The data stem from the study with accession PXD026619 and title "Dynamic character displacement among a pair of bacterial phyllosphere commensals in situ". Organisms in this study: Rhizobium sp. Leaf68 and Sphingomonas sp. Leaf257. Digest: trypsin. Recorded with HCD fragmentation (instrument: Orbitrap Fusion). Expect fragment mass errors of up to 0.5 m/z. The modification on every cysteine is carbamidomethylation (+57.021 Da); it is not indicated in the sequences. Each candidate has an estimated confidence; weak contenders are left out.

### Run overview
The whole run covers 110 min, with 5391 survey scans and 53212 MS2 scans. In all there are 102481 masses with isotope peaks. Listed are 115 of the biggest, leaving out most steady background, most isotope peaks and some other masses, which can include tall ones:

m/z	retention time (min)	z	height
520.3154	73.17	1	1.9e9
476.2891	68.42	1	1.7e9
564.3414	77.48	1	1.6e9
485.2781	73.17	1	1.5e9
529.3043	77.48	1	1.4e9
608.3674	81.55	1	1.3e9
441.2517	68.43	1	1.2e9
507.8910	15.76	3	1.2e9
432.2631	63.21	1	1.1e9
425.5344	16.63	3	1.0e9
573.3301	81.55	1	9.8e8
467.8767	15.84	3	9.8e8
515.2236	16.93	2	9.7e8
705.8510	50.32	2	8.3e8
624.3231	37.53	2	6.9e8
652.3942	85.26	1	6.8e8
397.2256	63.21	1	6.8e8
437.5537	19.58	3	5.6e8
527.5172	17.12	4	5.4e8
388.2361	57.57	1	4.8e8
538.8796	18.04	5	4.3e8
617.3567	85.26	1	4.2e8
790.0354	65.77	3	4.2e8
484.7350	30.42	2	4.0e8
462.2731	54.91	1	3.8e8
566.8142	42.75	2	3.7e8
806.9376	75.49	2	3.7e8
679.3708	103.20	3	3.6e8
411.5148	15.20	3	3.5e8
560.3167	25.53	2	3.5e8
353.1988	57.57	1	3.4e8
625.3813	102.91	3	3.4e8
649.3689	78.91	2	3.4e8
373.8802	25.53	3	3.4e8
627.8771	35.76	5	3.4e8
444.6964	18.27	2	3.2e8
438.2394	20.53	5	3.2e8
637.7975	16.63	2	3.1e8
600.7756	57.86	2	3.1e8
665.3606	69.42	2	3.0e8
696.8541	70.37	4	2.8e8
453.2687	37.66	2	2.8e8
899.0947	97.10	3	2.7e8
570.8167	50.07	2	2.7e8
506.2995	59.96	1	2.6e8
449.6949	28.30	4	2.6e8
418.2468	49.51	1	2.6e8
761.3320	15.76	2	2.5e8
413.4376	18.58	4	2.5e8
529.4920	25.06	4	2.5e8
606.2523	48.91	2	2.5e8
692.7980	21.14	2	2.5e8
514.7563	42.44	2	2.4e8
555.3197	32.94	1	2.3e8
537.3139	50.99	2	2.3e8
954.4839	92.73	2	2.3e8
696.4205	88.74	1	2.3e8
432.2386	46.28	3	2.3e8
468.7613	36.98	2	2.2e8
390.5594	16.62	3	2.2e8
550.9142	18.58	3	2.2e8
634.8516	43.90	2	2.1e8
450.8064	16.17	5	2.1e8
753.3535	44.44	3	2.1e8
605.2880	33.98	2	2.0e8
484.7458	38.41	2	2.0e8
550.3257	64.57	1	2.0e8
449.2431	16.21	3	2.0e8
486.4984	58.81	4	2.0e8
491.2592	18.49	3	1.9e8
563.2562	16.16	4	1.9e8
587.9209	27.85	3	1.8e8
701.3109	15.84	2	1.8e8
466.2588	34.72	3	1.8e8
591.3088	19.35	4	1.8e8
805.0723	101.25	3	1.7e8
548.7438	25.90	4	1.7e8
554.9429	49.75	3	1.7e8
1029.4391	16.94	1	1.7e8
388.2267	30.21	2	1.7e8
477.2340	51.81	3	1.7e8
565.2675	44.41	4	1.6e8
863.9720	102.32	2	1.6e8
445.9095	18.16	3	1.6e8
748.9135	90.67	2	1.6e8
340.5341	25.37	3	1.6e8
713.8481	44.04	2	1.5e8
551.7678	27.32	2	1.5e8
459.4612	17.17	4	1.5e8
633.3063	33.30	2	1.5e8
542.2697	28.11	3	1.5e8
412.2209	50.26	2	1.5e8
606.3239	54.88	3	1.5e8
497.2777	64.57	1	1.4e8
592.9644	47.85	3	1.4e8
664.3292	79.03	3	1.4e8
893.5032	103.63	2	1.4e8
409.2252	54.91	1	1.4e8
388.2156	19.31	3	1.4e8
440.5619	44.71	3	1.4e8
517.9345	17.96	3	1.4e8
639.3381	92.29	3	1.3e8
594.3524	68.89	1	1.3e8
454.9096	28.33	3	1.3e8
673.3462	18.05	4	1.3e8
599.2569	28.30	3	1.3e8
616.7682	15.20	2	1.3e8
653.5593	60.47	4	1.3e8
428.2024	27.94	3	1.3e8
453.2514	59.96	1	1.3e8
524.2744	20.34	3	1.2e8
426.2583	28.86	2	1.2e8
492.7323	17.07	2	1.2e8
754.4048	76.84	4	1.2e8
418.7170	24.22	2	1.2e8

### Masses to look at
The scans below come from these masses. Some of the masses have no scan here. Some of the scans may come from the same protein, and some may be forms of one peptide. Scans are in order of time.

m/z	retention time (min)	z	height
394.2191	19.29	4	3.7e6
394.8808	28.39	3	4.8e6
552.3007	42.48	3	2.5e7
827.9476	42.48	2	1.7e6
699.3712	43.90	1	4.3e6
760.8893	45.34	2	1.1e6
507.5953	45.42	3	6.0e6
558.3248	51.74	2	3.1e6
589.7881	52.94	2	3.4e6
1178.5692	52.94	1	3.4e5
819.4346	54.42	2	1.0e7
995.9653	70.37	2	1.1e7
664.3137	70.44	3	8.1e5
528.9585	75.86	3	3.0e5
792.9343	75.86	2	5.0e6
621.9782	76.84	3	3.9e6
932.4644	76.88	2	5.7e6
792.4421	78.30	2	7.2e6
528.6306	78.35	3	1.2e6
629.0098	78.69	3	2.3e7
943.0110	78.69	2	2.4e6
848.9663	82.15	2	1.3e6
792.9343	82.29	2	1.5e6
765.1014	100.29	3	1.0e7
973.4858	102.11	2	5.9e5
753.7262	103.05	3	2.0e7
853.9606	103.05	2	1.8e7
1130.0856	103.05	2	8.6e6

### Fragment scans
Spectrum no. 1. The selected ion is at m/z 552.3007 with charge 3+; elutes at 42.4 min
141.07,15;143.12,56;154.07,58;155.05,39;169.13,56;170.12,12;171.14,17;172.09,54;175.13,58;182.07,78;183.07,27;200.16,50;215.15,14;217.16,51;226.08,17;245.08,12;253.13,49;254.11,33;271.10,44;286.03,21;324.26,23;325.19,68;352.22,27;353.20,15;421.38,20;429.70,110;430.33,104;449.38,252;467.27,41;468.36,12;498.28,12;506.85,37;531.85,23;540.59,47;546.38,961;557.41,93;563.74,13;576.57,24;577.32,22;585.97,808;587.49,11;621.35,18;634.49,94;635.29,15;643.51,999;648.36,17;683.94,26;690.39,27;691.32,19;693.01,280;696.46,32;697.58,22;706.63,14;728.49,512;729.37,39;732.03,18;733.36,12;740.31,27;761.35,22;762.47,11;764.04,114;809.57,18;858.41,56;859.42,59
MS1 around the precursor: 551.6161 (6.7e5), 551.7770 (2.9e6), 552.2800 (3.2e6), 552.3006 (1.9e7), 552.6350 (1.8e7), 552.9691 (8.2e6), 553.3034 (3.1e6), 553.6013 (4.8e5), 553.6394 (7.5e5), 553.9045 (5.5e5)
Peptide candidates:
1. QAAVDGTDAIRPATLR (confident, 99%)
Matched peaks: 172.09 [a2]; 175.13 [y1]; 200.16 [b2]; 253.13 [b3-H2O]; 271.10 [b3]; 352.22 [b4-H2O]; 429.70 [y12+++]; 449.38 [y8++]; 467.27 [b5-H2O]; 468.36 [b5-H2O 13C]; 506.85 [y9++]; 546.38 [precursor-H2O+++]; 557.41 [y5]; 585.97 [y11++]; 643.51 [y12++]; 693.01 [y13++]; 696.46 [y6-NH3]; 728.49 [y14++]; 764.04 [y15++]

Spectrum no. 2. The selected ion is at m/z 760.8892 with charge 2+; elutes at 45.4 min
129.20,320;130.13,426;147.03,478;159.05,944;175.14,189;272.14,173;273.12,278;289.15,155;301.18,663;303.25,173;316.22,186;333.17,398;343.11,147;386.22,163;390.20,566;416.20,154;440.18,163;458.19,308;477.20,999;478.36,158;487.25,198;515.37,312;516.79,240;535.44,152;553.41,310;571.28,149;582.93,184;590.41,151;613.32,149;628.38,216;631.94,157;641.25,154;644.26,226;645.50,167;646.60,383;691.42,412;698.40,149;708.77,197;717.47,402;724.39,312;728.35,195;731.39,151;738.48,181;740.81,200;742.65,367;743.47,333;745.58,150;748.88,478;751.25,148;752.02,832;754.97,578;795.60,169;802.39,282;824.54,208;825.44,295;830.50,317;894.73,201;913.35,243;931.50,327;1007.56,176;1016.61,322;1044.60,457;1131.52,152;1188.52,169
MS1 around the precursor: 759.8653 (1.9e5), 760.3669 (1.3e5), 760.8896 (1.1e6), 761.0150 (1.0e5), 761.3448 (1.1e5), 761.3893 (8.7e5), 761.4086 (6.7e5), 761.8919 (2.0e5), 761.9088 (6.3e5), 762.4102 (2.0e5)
Peptide candidates:
1. SVRDGESVTISGWK (confident, 99%)
Matched peaks: 129.20 [y1-H2O]; 147.03 [y1]; 316.22 [y2-NH3]; 333.17 [y2]; 343.11 [b3]; 390.20 [y3]; 440.18 [b4-H2O]; 458.19 [b4]; 477.20 [y4]; 478.36 [y4 13C]; 487.25 [a5]; 515.37 [b5]; 590.41 [y5]; 644.26 [b6]; 691.42 [y6]; 717.47 [y13++]; 731.39 [b7]; 752.02 [precursor-H2O++]; 830.50 [b8]; 913.35 [b9-H2O]; 931.50 [b9]; 1044.60 [b10]; 1131.52 [b11]; 1188.52 [b12]

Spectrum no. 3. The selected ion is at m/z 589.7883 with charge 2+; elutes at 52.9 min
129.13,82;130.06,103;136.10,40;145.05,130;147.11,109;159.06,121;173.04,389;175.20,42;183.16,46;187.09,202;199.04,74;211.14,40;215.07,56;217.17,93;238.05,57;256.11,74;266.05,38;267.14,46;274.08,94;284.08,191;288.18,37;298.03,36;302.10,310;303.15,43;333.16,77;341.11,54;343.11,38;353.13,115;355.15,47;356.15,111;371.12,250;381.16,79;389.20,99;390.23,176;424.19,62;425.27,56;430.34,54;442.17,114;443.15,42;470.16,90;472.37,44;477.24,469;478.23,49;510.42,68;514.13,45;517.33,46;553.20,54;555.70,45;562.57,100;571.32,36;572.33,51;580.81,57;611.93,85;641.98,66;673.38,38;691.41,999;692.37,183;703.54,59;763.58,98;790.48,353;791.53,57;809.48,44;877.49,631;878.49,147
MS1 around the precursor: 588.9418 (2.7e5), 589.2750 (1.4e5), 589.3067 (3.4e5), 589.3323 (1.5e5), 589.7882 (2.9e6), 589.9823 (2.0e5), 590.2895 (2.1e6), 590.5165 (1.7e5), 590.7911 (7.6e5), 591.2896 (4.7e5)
Compared with scan 2, the neutral mass is about 342.20 Da lighter. Shared peaks include scan 2's y1, y2, y3, y4 and y6. Moved by the same mass: that scan's b5 to 173.04 (b2 here), b6 to 302.10 (b3 here), b7 to 389.20 (b4 here).
Peptide candidates:
1. DGESVTISGWK (confident, 99%)
Matched peaks: 129.13 [y1-H2O]; 130.06 [y1-NH3]; 145.05 [a2]; 147.11 [y1]; 159.06 [Imm-W]; 173.04 [b2]; 274.08 [a3]; 284.08 [b3-H2O]; 302.10 [b3]; 333.16 [y2]; 371.12 [b4-H2O]; 389.20 [b4]; 390.23 [y3]; 470.16 [b5-H2O]; 477.24 [y4]; 478.23 [y4 13C]; 571.32 [b6-H2O]; 572.33 [y5-H2O]; 580.81 [precursor-H2O++]; 673.38 [y6-H2O]; 691.41 [y6]; 692.37 [y6 13C]; 790.48 [y7]; 791.53 [y7 13C]; 877.49 [y8]; 878.49 [y8 13C]

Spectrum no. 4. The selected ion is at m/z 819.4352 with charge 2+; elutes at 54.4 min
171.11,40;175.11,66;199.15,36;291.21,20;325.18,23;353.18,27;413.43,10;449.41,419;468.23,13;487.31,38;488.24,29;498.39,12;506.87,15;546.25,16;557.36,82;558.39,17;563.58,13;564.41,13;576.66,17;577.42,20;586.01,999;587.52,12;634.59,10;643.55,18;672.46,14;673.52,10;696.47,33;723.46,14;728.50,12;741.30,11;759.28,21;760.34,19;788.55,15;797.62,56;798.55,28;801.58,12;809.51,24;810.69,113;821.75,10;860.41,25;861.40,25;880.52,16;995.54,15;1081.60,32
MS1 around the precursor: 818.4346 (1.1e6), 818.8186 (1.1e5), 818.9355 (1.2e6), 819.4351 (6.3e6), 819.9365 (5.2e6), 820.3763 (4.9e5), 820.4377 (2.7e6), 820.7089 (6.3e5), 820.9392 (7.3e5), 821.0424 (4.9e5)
Compared with scan 1, this peptide measures about 17.02 Da lighter. Shared peaks include that scan's y1, y5, y8++ and y11++.
Peptide candidates:
1. [-17.0265]-QAAVDGTDAIRPATLR (fairly confident, 90%)
Matched peaks: 175.11 [y1]; 325.18 [a4]; 353.18 [b4]; 449.41 [y8++]; 557.36 [y5]; 558.39 [y5 13C]; 586.01 [y11++]; 696.47 [y6-NH3]; 809.51 [y7-NH3]; 810.69 [precursor-H2O++]; 1081.60 [b11]

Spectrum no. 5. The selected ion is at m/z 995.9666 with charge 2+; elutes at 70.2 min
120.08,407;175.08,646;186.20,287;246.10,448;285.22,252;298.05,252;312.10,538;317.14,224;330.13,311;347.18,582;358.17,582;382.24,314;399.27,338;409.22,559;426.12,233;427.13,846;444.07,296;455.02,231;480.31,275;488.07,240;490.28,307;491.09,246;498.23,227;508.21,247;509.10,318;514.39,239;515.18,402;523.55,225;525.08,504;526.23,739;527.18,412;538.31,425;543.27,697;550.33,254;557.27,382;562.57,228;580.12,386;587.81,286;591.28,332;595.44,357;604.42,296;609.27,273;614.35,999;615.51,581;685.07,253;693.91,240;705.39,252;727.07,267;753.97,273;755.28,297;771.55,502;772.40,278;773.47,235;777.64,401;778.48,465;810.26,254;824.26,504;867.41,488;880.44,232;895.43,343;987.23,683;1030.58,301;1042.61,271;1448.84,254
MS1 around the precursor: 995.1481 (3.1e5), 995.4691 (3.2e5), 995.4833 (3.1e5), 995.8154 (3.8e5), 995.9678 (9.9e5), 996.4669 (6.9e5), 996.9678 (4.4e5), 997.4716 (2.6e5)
Peptide candidates:
1. SGGGANVTFGTFATQYDAAR (confident, 99%)
Matched peaks: 120.08 [Imm-F]; 175.08 [y1]; 246.10 [y2]; 312.10 [b5-H2O]; 317.14 [y3]; 330.13 [b5]; 426.12 [b6-H2O]; 427.13 [b6-NH3]; 444.07 [b6]; 525.08 [b7-H2O]; 526.23 [b7-NH3]; 543.27 [b7]; 595.44 [y5]; 705.39 [y6-H2O]; 824.26 [y7]; 867.41 [y16++]; 895.43 [y8]; 987.23 [precursor-H2O++]; 1042.61 [y9]; 1448.84 [y13]

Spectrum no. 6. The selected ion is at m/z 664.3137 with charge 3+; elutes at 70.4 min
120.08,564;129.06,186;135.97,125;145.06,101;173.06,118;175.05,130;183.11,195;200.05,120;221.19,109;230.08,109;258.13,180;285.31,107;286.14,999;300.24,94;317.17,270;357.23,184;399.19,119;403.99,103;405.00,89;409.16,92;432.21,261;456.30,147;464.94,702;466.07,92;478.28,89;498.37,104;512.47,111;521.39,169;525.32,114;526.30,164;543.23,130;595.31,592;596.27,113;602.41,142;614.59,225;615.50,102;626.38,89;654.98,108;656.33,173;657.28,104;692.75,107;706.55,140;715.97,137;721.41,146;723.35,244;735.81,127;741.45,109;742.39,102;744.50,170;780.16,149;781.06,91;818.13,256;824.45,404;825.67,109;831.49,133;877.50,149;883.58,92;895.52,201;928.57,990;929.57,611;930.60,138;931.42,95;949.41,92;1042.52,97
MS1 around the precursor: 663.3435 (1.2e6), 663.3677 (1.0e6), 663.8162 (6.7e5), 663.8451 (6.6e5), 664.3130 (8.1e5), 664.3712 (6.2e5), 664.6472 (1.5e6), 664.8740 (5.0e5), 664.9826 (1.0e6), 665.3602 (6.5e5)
The same neutral mass as scan 5, at another charge and at about the same time. The peaks in common include scan 5's b7, y1, y3, y5, y7 and y9.
Peptide candidates:
1. SGGGANVTFGTFATQYDAAR (confident, 99%)
Matched peaks: 120.08 [Imm-F]; 135.97 [Imm-Y]; 145.06 [b2]; 175.05 [y1]; 317.17 [y3]; 432.21 [y4]; 543.23 [b7]; 595.31 [y5]; 596.27 [y5 13C]; 723.35 [y6]; 824.45 [y7]; 831.49 [y15++]; 895.52 [y8 or y17++]; 949.41 [b11]; 1042.52 [y9]

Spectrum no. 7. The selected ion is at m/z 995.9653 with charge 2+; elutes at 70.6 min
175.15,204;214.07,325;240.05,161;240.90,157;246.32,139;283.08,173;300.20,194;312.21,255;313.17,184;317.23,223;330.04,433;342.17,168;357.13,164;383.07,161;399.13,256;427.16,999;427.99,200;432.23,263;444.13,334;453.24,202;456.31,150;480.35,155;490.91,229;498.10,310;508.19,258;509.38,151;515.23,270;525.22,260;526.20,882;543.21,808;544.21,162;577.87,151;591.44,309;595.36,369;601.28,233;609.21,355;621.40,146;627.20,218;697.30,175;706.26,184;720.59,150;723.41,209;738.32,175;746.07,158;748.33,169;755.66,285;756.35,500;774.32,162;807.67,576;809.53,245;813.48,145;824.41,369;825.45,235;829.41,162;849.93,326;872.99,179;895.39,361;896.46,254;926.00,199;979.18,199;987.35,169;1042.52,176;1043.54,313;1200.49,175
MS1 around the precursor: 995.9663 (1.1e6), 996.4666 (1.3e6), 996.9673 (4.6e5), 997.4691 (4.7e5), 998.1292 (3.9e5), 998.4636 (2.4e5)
The same precursor as scan 5 and at about the same time. Shared peaks include that scan's b6, b7, y1, y3, y5, y7, y8 and y9.
Peptide candidates:
1. SGGGANVTFGTFATQYDAAR (confident, 99%)
Matched peaks: 175.15 [y1]; 317.23 [y3]; 330.04 [b5]; 427.16 [b6-NH3]; 427.99 [b6-NH3 13C]; 432.23 [y4]; 444.13 [b6]; 515.23 [a7]; 525.22 [b7-H2O]; 526.20 [b7-NH3]; 543.21 [b7]; 544.21 [b7 13C]; 595.36 [y5]; 627.20 [b8-NH3]; 706.26 [y6-NH3]; 723.41 [y6]; 774.32 [b9-NH3]; 824.41 [y7]; 825.45 [y7 13C]; 895.39 [y8]; 896.46 [y8 13C]; 1042.52 [y9]; 1200.49 [y11]

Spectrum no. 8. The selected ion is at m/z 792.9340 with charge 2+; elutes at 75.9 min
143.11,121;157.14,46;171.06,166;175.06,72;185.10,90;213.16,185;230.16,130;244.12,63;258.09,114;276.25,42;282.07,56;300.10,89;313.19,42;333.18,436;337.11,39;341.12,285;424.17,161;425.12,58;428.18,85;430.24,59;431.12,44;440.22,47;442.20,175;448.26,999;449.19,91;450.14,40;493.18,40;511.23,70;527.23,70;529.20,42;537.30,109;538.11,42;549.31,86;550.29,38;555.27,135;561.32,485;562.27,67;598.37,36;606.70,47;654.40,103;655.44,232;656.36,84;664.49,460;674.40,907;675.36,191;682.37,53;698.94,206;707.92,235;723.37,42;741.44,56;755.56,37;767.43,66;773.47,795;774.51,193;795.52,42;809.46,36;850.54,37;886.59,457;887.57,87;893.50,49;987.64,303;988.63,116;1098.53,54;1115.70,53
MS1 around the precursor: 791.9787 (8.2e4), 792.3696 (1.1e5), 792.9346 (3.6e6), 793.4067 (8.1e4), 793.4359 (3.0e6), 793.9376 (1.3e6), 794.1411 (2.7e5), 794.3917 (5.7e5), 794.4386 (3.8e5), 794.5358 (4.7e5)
Peptide candidates:
1. GLSPDQTLVLIN[+0.9840]GTR (confident, 99%)
Matched peaks: 143.11 [a2]; 157.14 [y1-H2O]; 171.06 [b2]; 175.06 [y1]; 230.16 [a3]; 258.09 [b3]; 276.25 [y2]; 333.18 [y3]; 337.11 [b4-H2O]; 430.24 [y4-H2O]; 442.20 [a5]; 448.26 [y4]; 449.19 [y4 13C]; 549.31 [y10-H2O++]; 561.32 [y5]; 562.27 [y5 13C]; 598.37 [b6]; 664.49 [y12++]; 674.40 [y6]; 675.36 [y6 13C]; 682.37 [b7-NH3]; 698.94 [y13-H2O++]; 707.92 [y13++]; 773.47 [y7]; 774.51 [y7 13C]; 795.52 [b8-NH3]; 886.59 [y8]; 887.57 [y8 13C]; 893.50 [b9-H2O]; 987.64 [y9]; 988.63 [y9 13C]; 1115.70 [y10]

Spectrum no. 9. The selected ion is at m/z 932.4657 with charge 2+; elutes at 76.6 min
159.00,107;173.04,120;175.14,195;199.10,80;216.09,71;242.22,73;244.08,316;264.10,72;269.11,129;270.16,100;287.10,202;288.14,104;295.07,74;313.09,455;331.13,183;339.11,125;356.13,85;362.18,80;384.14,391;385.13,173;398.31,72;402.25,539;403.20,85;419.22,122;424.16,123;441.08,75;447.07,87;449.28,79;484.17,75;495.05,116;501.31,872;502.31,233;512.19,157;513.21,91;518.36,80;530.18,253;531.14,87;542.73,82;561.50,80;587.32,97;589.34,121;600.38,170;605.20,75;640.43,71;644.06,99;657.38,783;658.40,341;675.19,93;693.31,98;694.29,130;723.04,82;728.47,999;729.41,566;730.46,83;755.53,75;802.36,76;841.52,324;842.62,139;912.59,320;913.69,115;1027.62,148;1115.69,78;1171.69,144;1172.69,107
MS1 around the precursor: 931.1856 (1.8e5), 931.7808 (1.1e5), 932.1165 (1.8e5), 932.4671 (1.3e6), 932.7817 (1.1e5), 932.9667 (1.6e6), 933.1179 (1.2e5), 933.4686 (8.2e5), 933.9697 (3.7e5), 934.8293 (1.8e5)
Peptide candidates:
1. DGASAQYGSDAIAGVVNLR (confident, 98%)
Matched peaks: 173.04 [b2]; 175.14 [y1]; 216.09 [a3]; 244.08 [b3]; 313.09 [b4-H2O]; 331.13 [b4]; 384.14 [b5-H2O or y3-H2O]; 402.25 [y3]; 403.20 [y3 13C]; 484.17 [y4-NH3]; 501.31 [y4]; 502.31 [y4 13C]; 512.19 [b6-H2O]; 530.18 [b6]; 531.14 [b6 13C]; 600.38 [y5]; 640.43 [y6-NH3]; 657.38 [y6]; 658.40 [y6 13C]; 675.19 [b7-H2O]; 693.31 [b7]; 728.47 [y7]; 729.41 [y7 13C]; 841.52 [y8]; 842.62 [y8 13C]; 912.59 [y9]; 913.69 [y9 13C]; 1027.62 [y10]; 1171.69 [y12]; 1172.69 [y12 13C]

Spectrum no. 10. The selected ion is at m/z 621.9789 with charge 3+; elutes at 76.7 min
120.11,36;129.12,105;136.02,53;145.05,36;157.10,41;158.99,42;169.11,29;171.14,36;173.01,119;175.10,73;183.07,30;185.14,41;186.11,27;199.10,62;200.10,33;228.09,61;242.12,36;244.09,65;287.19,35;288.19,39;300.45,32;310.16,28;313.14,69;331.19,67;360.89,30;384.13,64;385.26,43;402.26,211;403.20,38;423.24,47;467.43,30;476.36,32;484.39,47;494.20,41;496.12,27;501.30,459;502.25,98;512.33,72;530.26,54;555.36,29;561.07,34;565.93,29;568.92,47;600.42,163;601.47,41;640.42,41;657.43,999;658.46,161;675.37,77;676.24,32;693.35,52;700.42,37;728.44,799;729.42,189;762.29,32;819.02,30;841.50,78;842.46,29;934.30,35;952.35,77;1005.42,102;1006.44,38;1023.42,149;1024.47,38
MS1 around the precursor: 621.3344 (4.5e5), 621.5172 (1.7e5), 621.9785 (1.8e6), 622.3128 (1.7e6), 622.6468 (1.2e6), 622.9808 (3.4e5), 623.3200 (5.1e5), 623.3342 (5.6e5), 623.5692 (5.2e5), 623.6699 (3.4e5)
The same neutral mass as scan 9, in a different charge state and at about the same time. Recurring here: that scan's b7, y1, y3, y4, y5, y6, y7 and y8.
Peptide candidates:
1. DGASAQYGSDAIAGVVNLR (confident, 99%)
Matched peaks: 136.02 [Imm-Y]; 145.05 [a2]; 157.10 [y1-H2O]; 173.01 [b2]; 175.10 [y1]; 244.09 [b3]; 288.19 [y2]; 313.14 [b4-H2O]; 331.19 [b4]; 402.26 [y3]; 403.20 [y3 13C]; 501.30 [y4]; 530.26 [b6]; 600.42 [y5]; 601.47 [y5 13C]; 640.42 [y6-NH3]; 657.43 [y6]; 658.46 [y6 13C]; 693.35 [b7]; 728.44 [y7]; 729.42 [y7 13C]; 841.50 [y8]; 842.46 [y8 13C]; 952.35 [b10]; 1005.42 [b11-H2O]; 1006.44 [b11-H2O 13C]; 1023.42 [b11]; 1024.47 [b11 13C]

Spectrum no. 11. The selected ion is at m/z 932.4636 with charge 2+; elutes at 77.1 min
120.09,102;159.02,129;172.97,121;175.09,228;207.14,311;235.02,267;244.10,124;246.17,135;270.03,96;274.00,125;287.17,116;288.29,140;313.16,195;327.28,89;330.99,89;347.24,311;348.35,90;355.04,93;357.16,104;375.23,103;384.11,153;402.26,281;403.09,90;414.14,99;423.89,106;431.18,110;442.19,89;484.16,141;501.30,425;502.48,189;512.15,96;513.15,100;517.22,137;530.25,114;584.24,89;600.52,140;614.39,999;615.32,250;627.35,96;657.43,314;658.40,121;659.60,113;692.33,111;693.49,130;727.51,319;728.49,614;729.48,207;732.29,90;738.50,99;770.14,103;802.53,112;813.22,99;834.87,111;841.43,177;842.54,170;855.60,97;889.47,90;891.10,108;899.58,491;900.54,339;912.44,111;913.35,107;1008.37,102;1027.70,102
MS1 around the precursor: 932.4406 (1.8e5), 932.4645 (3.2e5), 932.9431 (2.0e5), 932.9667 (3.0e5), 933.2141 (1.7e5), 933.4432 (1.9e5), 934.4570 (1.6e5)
Same neutral mass as scan 10, in a different charge state and at about the same time. Recurring here: that scan's b7, y1, y2, y4, y5, y6, y7 and y8.
Peptide candidates:
1. DGASAQYGSDAIAGVVNLR (confident, 98%)
Matched peaks: 172.97 [b2]; 175.09 [y1]; 244.10 [b3]; 288.29 [y2]; 313.16 [b4-H2O]; 330.99 [b4]; 384.11 [b5-H2O]; 402.26 [y3 or b5]; 501.30 [y4]; 502.48 [y4 13C]; 512.15 [b6-H2O]; 513.15 [b6-NH3]; 530.25 [b6]; 600.52 [y5]; 657.43 [y6]; 658.40 [y6 13C]; 693.49 [b7]; 728.49 [y7]; 729.48 [y7 13C]; 732.29 [b8-H2O]; 841.43 [y8]; 912.44 [y9]; 1027.70 [y10]

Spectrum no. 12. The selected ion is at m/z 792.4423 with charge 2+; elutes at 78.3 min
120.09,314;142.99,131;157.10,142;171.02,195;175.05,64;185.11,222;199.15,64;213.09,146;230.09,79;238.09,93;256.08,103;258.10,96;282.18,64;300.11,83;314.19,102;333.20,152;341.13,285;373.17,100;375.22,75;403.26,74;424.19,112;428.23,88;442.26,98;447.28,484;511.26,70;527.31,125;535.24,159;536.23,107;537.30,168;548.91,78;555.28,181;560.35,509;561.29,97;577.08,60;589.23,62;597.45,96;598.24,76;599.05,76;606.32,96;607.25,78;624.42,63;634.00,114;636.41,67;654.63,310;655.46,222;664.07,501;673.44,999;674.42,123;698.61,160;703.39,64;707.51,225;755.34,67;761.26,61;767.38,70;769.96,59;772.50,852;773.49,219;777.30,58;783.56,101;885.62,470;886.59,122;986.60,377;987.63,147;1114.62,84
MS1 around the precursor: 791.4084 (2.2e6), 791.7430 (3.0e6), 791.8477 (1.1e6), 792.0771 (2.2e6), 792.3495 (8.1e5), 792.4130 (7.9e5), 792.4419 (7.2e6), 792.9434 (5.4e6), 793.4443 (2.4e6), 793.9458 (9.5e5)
Against scan 8, the neutral mass is about 0.98 Da lighter. Recurring here: that scan's b2, b3, y1, y3, y12++ and y13++.
Peptide candidates:
1. GLSPDQTLVLINGTR (confident, 99%)
Matched peaks: 157.10 [y1-H2O]; 171.02 [b2]; 175.05 [y1]; 230.09 [a3]; 258.10 [b3]; 333.20 [y3]; 442.26 [a5]; 447.28 [y4]; 548.91 [y10-H2O++]; 560.35 [y5]; 561.29 [y5 13C]; 664.07 [y12++]; 673.44 [y6]; 674.42 [y6 13C]; 698.61 [y13-H2O++]; 707.51 [y13++]; 772.50 [y7]; 773.49 [y7 13C]; 783.56 [precursor-H2O++]; 885.62 [y8]; 886.59 [y8 13C]; 986.60 [y9]; 987.63 [y9 13C]; 1114.62 [y10]

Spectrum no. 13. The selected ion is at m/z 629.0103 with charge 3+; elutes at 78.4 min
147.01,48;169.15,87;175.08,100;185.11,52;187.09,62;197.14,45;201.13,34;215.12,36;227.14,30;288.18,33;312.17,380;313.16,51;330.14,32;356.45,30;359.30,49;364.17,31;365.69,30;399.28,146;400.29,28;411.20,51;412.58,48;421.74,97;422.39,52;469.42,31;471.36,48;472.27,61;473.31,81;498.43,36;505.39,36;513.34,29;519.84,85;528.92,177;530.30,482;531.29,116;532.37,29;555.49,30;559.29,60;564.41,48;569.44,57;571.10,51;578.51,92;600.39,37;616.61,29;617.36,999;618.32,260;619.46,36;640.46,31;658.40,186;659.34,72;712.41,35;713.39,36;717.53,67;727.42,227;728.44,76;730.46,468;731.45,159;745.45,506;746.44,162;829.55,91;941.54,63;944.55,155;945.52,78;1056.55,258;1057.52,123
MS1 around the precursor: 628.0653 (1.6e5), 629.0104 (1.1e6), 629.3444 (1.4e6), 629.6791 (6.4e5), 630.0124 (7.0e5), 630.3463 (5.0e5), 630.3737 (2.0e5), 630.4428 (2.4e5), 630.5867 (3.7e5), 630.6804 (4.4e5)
Peptide candidates:
1. SRLDSVSPVDVLSGNALR (confident, 99%)
Matched peaks: 175.08 [y1]; 227.14 [b2-NH3]; 288.18 [y2]; 359.30 [y3]; 421.74 [b8++]; 471.36 [b9++]; 472.27 [b4]; 473.31 [y4]; 519.84 [b10-H2O++]; 528.92 [b10++]; 530.30 [y5]; 531.29 [y5 13C]; 559.29 [b5]; 578.51 [b11++]; 617.36 [y6]; 618.32 [y6 13C]; 640.46 [b6-H2O]; 658.40 [b6]; 659.34 [b6 13C]; 712.41 [y7-H2O]; 713.39 [y7-NH3]; 727.42 [b7-H2O]; 730.46 [y7]; 731.45 [y7 13C]; 745.45 [b7]; 746.44 [b7 13C]; 829.55 [y8]; 941.54 [b9]; 944.55 [y9]; 945.52 [y9 13C]; 1056.55 [b10]; 1057.52 [b10 13C]

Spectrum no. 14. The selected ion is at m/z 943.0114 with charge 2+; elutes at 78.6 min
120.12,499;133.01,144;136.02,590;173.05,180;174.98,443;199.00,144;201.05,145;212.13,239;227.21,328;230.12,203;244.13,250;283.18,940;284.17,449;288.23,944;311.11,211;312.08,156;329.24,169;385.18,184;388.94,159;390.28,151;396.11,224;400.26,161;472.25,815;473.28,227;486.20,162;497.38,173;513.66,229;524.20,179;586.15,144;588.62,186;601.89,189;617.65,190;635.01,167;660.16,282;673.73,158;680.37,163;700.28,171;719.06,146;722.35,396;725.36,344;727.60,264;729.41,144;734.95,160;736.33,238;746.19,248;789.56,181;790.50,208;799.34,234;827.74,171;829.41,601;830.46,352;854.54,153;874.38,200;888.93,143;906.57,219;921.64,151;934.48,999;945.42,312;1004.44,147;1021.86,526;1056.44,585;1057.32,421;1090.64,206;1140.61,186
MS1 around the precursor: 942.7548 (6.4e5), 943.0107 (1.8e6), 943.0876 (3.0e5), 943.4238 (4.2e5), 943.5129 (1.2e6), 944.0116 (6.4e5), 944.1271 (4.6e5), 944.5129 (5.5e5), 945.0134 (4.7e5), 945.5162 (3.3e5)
Same neutral mass as scan 13, in a different charge state and at about the same time. The peaks in common include scan 13's b4, b10, y1, y2 and y8.
Peptide candidates:
1. SRLDSVSPVDVLSGNALR (fairly confident, 90%)
Matched peaks: 174.98 [y1]; 227.21 [b2-NH3]; 244.13 [b2]; 288.23 [y2]; 329.24 [a3]; 472.25 [b4]; 635.01 [b12++]; 829.41 [y8]; 830.46 [y8 13C]; 1056.44 [b10]; 1057.32 [b10 13C]; 1140.61 [y11]

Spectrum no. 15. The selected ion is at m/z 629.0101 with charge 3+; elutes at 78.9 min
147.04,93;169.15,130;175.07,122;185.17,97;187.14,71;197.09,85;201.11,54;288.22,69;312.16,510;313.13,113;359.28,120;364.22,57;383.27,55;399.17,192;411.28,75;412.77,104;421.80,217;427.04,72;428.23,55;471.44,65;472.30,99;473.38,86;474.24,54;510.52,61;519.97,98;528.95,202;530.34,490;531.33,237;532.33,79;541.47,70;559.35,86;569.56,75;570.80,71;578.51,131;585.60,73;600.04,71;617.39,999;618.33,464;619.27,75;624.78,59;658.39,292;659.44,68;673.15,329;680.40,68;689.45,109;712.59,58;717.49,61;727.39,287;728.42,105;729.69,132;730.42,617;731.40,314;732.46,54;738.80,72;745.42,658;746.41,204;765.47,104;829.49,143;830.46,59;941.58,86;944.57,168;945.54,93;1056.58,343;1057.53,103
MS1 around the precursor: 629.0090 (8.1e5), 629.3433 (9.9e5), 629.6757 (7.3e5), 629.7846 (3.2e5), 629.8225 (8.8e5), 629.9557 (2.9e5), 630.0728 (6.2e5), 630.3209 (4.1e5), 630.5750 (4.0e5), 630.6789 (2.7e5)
The same neutral mass as scan 14, at another charge and at about the same time. Recurring here: that scan's b4, b10, y1, y2 and y8.
Peptide candidates:
1. SRLDSVSPVDVLSGNALR (confident, 99%)
Matched peaks: 175.07 [y1]; 288.22 [y2]; 359.28 [y3]; 421.80 [b8++]; 471.44 [b9++]; 472.30 [b4]; 519.97 [b10-H2O++]; 528.95 [b10++]; 530.34 [y5]; 559.35 [b5]; 578.51 [b11++]; 617.39 [y6]; 618.33 [y6 13C]; 658.39 [b6]; 659.44 [b6 13C]; 727.39 [b7-H2O]; 730.42 [y7]; 731.40 [y7 13C]; 745.42 [b7]; 746.41 [b7 13C]; 829.49 [y8]; 830.46 [y8 13C]; 941.58 [b9]; 944.57 [y9]; 945.54 [y9 13C]; 1056.58 [b10]; 1057.53 [b10 13C]

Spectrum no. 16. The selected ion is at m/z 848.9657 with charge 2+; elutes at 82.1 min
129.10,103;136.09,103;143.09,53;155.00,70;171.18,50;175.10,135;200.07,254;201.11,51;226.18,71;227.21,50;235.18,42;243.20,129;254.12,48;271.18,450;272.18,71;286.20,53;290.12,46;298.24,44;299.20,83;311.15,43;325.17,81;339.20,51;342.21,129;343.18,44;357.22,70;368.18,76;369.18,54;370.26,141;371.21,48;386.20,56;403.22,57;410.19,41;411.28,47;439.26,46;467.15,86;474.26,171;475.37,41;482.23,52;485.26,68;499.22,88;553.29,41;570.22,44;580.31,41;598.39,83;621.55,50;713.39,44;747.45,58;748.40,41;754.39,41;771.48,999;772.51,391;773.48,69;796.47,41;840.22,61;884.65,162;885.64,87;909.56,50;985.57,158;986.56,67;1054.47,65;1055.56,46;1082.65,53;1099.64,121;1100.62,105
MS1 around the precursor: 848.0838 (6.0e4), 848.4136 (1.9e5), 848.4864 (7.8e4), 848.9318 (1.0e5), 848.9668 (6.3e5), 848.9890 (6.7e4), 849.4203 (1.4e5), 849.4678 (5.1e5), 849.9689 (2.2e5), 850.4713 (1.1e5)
Peptide candidates:
1. GAAAVDLNTIPTVALDR (confident, 99%)
Matched peaks: 129.10 [b2]; 175.10 [y1]; 200.07 [b3]; 243.20 [a4]; 271.18 [b4]; 290.12 [y2]; 342.21 [a5]; 370.26 [b5]; 371.21 [b5 13C]; 386.20 [y3-NH3]; 403.22 [y3]; 467.15 [b6-H2O]; 474.26 [y4]; 475.37 [y4 13C]; 485.26 [b6]; 580.31 [b7-H2O]; 598.39 [b7]; 754.39 [y7-NH3]; 771.48 [y7]; 772.51 [y7 13C]; 796.47 [b9-NH3]; 884.65 [y8]; 885.64 [y8 13C]; 909.56 [b10-NH3]; 985.57 [y9]; 986.56 [y9 13C]; 1082.65 [y10-NH3]; 1099.64 [y10]; 1100.62 [y10 13C]

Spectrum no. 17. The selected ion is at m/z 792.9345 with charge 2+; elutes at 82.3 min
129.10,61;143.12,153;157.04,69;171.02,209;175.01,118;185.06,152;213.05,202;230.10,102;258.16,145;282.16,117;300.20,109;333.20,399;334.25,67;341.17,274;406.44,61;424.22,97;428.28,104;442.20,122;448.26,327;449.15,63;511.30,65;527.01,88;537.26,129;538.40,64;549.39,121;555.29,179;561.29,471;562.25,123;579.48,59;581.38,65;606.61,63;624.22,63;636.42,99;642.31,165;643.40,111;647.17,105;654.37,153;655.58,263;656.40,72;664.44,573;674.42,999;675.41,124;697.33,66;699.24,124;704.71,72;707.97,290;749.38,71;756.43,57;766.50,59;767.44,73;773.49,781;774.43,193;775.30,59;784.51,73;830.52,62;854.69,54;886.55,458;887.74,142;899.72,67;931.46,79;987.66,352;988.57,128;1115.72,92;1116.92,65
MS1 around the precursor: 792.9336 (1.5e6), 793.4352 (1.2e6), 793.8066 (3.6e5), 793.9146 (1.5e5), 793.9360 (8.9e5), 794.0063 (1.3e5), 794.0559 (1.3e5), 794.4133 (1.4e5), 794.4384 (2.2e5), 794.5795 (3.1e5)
Same precursor as scan 8, but 6 min later. Recurring here: that scan's y5, y6, y7, y8, y9, y10, y12++ and y13++.
Peptide candidates:
1. GLSPDQTLVLIN[+0.9840]GTR (confident, 98%)
Matched peaks: 143.12 [a2]; 157.04 [y1-H2O]; 171.02 [b2]; 175.01 [y1]; 230.10 [a3]; 258.16 [b3]; 333.20 [y3]; 442.20 [a5]; 448.26 [y4]; 449.15 [y4 13C]; 549.39 [y10-H2O++]; 561.29 [y5]; 562.25 [y5 13C]; 581.38 [b6-NH3]; 664.44 [y12++]; 674.42 [y6]; 675.41 [y6 13C]; 707.97 [y13++]; 756.43 [y7-NH3]; 773.49 [y7]; 774.43 [y7 13C]; 886.55 [y8]; 887.74 [y8 13C]; 987.66 [y9]; 988.57 [y9 13C]; 1115.72 [y10]

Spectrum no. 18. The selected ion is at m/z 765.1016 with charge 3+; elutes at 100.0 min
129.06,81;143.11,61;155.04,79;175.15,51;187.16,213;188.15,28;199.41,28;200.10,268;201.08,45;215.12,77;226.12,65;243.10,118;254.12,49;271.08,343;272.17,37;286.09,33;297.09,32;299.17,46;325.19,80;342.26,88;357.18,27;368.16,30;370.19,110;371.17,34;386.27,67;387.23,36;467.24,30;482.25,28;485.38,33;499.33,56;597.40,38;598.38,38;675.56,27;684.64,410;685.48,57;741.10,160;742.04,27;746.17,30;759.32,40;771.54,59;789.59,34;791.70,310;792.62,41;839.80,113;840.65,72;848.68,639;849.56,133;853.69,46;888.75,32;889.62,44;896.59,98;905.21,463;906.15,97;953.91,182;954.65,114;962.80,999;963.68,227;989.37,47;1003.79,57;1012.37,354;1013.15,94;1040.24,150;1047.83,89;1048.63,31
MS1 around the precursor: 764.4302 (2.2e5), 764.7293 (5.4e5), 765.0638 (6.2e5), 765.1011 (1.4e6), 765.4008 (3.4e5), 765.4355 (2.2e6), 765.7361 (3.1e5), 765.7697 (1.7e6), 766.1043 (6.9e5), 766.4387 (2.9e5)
Relative to scan 16, this peptide measures about 596.37 Da heavier. Shared peaks include scan 16's b2, b3, b4, b5, b6 and y1.
Peptide candidates:
1. GAAAVDLNTIPTVALDRVEVLR (confident, 99%)
Matched peaks: 129.06 [b2]; 175.15 [y1]; 200.10 [b3]; 243.10 [a4 or b6++]; 271.08 [b4]; 342.26 [a5]; 370.19 [b5]; 371.17 [b5 13C]; 386.27 [y6++]; 467.24 [b6-H2O]; 485.38 [b6]; 499.33 [y4-NH3]; 597.40 [y5-H2O]; 684.64 [y12++]; 741.10 [y13++]; 771.54 [y6]; 791.70 [y14++]; 839.80 [b17++ or y15-H2O++]; 848.68 [y15++]; 889.62 [b18++]; 905.21 [y16++]; 962.80 [y17++]; 1012.37 [y18++]; 1047.83 [y19++]

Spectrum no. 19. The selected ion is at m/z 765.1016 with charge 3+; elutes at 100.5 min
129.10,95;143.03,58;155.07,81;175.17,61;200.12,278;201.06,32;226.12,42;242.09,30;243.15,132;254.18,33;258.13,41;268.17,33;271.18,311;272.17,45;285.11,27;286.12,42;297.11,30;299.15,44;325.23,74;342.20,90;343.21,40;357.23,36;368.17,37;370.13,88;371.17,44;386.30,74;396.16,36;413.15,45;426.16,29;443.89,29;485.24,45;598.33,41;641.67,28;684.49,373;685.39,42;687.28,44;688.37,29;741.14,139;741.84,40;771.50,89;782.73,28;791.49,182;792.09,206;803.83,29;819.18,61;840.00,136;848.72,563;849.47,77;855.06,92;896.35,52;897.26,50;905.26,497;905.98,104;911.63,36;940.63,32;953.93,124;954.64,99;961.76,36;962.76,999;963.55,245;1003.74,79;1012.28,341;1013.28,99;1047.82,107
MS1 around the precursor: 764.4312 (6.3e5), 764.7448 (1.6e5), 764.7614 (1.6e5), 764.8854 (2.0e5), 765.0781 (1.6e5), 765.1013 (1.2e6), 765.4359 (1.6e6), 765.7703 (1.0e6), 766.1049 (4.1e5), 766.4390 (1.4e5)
Same precursor as scan 18. Shared peaks include scan 18's y12++, y13++, y14++, y15++, y16++, y17++, y18++ and y19++.
Peptide candidates:
1. GAAAVDLNTIPTVALDRVEVLR (confident, 99%)
Matched peaks: 129.10 [b2]; 175.17 [y1]; 200.12 [b3]; 243.15 [a4 or b6++]; 271.18 [b4]; 342.20 [a5]; 370.13 [b5]; 386.30 [y6++]; 443.89 [y7++]; 485.24 [b6]; 684.49 [y12++]; 741.14 [y13++]; 771.50 [y6]; 791.49 [y14++]; 848.72 [y15++]; 905.26 [y16++]; 953.93 [b19++]; 962.76 [y17++]; 1012.28 [y18++]; 1047.82 [y19++]

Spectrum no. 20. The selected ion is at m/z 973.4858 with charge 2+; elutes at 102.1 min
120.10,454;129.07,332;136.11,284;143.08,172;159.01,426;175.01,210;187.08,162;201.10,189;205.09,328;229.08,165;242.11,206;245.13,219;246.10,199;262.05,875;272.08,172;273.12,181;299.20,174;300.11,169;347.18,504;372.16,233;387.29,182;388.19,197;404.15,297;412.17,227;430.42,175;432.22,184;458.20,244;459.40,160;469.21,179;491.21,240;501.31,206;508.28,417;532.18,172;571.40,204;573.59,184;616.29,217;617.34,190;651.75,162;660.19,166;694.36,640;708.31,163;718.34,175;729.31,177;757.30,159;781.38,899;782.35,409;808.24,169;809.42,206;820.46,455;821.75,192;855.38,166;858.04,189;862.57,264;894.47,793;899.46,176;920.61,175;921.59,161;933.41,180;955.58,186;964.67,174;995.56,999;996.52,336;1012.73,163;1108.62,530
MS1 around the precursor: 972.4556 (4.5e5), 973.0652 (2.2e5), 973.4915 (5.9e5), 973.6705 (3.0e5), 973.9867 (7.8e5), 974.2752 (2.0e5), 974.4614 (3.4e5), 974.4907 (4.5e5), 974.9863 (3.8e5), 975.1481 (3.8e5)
Peptide candidates:
1. GFGLGSDGFLTLSGEYVAR (confident, 99%)
Matched peaks: 120.10 [Imm-F]; 136.11 [Imm-Y]; 175.01 [y1]; 187.08 [b2-H2O]; 205.09 [b2]; 229.08 [y2-NH3]; 262.05 [b3]; 347.18 [a4]; 404.15 [a5]; 432.22 [b5]; 491.21 [a6 or y4-NH3]; 501.31 [b6-H2O]; 508.28 [y4]; 616.29 [b7-H2O]; 694.36 [y6]; 781.38 [y7]; 782.35 [y7 13C]; 820.46 [b9-H2O]; 894.47 [y8]; 933.41 [b10-H2O]; 964.67 [precursor-H2O++]; 995.56 [y9]; 996.52 [y9 13C]; 1108.62 [y10]

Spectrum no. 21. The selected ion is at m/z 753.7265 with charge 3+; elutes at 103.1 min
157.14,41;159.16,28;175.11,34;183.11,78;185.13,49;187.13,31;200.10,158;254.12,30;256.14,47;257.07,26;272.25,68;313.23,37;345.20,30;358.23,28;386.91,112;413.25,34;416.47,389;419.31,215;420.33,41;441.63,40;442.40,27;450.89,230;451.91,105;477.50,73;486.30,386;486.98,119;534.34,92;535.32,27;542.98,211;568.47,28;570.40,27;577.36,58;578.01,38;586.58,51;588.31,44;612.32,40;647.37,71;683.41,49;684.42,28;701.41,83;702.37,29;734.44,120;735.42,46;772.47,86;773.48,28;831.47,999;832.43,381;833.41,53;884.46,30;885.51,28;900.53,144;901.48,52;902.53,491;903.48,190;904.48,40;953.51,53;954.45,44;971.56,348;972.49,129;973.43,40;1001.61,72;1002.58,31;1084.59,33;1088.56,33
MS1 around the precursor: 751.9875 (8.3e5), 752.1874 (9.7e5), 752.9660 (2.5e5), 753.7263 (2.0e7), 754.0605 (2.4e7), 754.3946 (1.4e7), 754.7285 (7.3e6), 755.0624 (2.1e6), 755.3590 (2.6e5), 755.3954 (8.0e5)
Peptide candidates:
1. AQGTTELAQALSSVAPSIDFPR (confident, 99%)
Matched peaks: 157.14 [y1-H2O]; 175.11 [y1]; 183.11 [b2-NH3]; 200.10 [b2]; 272.25 [y2]; 358.23 [b4]; 386.91 [b8++]; 416.47 [y7++]; 419.31 [y3]; 420.33 [y3 13C]; 450.89 [b9++]; 486.30 [b10++]; 534.34 [y4]; 535.32 [y4 13C]; 542.98 [b11++]; 570.40 [b6-H2O]; 577.36 [b12-H2O++]; 588.31 [b6]; 647.37 [y5]; 683.41 [b7-H2O]; 701.41 [b7]; 702.37 [b7 13C]; 734.44 [y6]; 772.47 [b8]; 773.48 [b8 13C]; 831.47 [y7]; 832.43 [y7 13C]; 900.53 [b9]; 901.48 [b9 13C]; 902.53 [y8]; 903.48 [y8 13C]; 953.51 [b10-H2O]; 971.56 [b10]; 972.49 [b10 13C]; 1001.61 [y9]; 1002.58 [y9 13C]; 1084.59 [b11]; 1088.56 [y10]

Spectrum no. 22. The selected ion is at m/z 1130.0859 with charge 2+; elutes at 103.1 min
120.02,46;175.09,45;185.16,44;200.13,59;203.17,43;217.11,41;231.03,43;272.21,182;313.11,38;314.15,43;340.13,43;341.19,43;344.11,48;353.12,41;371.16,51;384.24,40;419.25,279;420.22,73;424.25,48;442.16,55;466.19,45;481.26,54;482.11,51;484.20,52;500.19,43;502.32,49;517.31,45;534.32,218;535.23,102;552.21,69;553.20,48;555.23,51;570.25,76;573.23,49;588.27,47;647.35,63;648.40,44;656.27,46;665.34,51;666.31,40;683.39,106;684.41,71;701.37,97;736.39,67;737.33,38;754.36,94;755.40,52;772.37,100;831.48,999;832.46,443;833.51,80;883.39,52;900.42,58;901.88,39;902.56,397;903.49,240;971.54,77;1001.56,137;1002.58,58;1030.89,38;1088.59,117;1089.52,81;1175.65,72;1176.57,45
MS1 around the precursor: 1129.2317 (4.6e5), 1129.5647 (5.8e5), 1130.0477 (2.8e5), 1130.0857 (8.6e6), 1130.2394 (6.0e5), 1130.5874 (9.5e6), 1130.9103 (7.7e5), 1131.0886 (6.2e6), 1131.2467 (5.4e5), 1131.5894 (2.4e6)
Same neutral mass as scan 21, in a different charge state and at about the same time. Recurring here: that scan's y2, y3, y4, y5, y7, y8, y9 and y10.
Peptide candidates:
1. AQGTTELAQALSSVAPSIDFPR (confident, 99%)
Matched peaks: 120.02 [Imm-F]; 175.09 [y1]; 200.13 [b2]; 272.21 [y2]; 340.13 [b4-H2O]; 419.25 [y3]; 420.22 [y3 13C]; 442.16 [b5-NH3]; 517.31 [y4-NH3]; 534.32 [y4]; 535.23 [y4 13C]; 570.25 [b6-H2O]; 588.27 [b6]; 647.35 [y5]; 683.39 [b7-H2O]; 701.37 [b7]; 754.36 [b8-H2O]; 772.37 [b8]; 831.48 [y7]; 832.46 [y7 13C]; 883.39 [b9-NH3]; 900.42 [b9]; 902.56 [y8]; 903.49 [y8 13C]; 971.54 [b10]; 1001.56 [y9]; 1002.58 [y9 13C]; 1088.59 [y10]; 1089.52 [y10 13C]; 1175.65 [y11]; 1176.57 [y11 13C]

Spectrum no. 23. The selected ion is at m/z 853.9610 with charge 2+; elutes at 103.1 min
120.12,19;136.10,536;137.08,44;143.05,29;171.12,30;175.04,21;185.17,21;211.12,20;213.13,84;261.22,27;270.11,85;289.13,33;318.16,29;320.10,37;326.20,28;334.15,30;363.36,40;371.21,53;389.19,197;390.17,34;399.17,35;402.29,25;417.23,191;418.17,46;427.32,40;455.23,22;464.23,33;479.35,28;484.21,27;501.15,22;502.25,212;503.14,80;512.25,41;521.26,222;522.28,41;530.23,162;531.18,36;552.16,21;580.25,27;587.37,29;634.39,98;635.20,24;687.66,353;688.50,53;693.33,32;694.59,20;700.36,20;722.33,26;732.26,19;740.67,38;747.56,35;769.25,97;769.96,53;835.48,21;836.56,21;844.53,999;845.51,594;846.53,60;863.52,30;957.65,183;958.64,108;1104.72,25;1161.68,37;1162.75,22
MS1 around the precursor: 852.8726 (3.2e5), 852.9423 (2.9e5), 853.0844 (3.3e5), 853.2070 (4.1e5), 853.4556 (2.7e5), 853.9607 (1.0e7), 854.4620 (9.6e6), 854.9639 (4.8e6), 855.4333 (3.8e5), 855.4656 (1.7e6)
Peptide candidates:
1. GLYPDGFLPLIGTTSR (confident, 99%)
Matched peaks: 120.12 [Imm-F]; 136.10 [Imm-Y]; 143.05 [a2]; 171.12 [b2]; 175.04 [y1]; 334.15 [b3]; 363.36 [y3]; 464.23 [y4]; 479.35 [y9++]; 521.26 [y5]; 522.28 [y5 13C]; 634.39 [y6]; 635.20 [y6 13C]; 687.66 [y13++]; 722.33 [a7]; 732.26 [b7-H2O]; 747.56 [y7]; 769.25 [y14++]; 835.48 [a8]; 844.53 [y8]; 863.52 [b8]; 957.65 [y9]; 958.64 [y9 13C]; 1104.72 [y10]; 1161.68 [y11]; 1162.75 [y11 13C]

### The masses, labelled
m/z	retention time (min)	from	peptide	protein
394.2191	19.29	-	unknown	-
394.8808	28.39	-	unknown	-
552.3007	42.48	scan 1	QAAVDGTDAIRPATLR	TonB-dependent receptor (A0ABU5LLF3)
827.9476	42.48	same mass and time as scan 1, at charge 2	QAAVDGTDAIRPATLR	TonB-dependent receptor (A0ABU5LLF3)
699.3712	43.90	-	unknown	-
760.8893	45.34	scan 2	SVRDGESVTISGWK	TonB-dependent receptor (A0ABU5LLF3)
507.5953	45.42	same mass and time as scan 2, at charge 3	SVRDGESVTISGWK	TonB-dependent receptor (A0ABU5LLF3)
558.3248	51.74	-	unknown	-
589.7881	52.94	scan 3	DGESVTISGWK	TonB-dependent receptor (A0ABU5LLF3)
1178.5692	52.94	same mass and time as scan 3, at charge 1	DGESVTISGWK	TonB-dependent receptor (A0ABU5LLF3)
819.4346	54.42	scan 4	[-17.0265]-QAAVDGTDAIRPATLR	TonB-dependent receptor (A0ABU5LLF3)
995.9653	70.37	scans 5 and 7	SGGGANVTFGTFATQYDAAR	TonB-dependent receptor (A0ABU5LLF3)
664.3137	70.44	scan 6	SGGGANVTFGTFATQYDAAR	TonB-dependent receptor (A0ABU5LLF3)
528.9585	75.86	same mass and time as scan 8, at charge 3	GLSPDQTLVLIN[+0.9840]GTR	TonB-dependent receptor (A0ABU5LLF3)
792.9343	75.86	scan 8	GLSPDQTLVLIN[+0.9840]GTR	TonB-dependent receptor (A0ABU5LLF3)
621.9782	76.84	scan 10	DGASAQYGSDAIAGVVNLR	TonB-dependent receptor (A0ABU5LLF3)
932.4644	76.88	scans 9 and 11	DGASAQYGSDAIAGVVNLR	TonB-dependent receptor (A0ABU5LLF3)
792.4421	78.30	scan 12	GLSPDQTLVLINGTR	TonB-dependent receptor (A0ABU5LLF3)
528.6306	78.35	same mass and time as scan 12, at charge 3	GLSPDQTLVLINGTR	TonB-dependent receptor (A0ABU5LLF3)
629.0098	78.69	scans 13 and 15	SRLDSVSPVDVLSGNALR	TonB-dependent receptor (A0ABU5LLF3)
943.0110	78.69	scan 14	SRLDSVSPVDVLSGNALR	TonB-dependent receptor (A0ABU5LLF3)
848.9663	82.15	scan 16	GAAAVDLNTIPTVALDR	TonB-dependent receptor (A0ABU5LLF3)
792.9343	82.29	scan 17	GLSPDQTLVLIN[+0.9840]GTR	TonB-dependent receptor (A0ABU5LLF3)
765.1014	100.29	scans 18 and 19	GAAAVDLNTIPTVALDRVEVLR	TonB-dependent receptor (A0ABU5LLF3)
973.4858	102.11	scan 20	GFGLGSDGFLTLSGEYVAR	TonB-dependent receptor (A0ABU5LLF3)
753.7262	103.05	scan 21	AQGTTELAQALSSVAPSIDFPR	TonB-dependent receptor (A0ABU5LLF3)
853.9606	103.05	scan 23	GLYPDGFLPLIGTTSR	TonB-dependent receptor (A0ABU5LLF3)
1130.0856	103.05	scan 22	AQGTTELAQALSSVAPSIDFPR	TonB-dependent receptor (A0ABU5LLF3)

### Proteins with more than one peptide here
- Scans 1, 2, 3, 4, 5, 6, 7, 8, 9, 10, 11, 12, 13, 14, 15, 16, 17, 18, 19, 20, 21, 22 and 23: 12 peptides of TonB-dependent receptor (N4G62_01805, A0ABU5LLF3, Sphingomonas sanguinis). These scans cover residues 59-129, 145-185, 191-210, 214-246 and 325-340 of its 811 residues.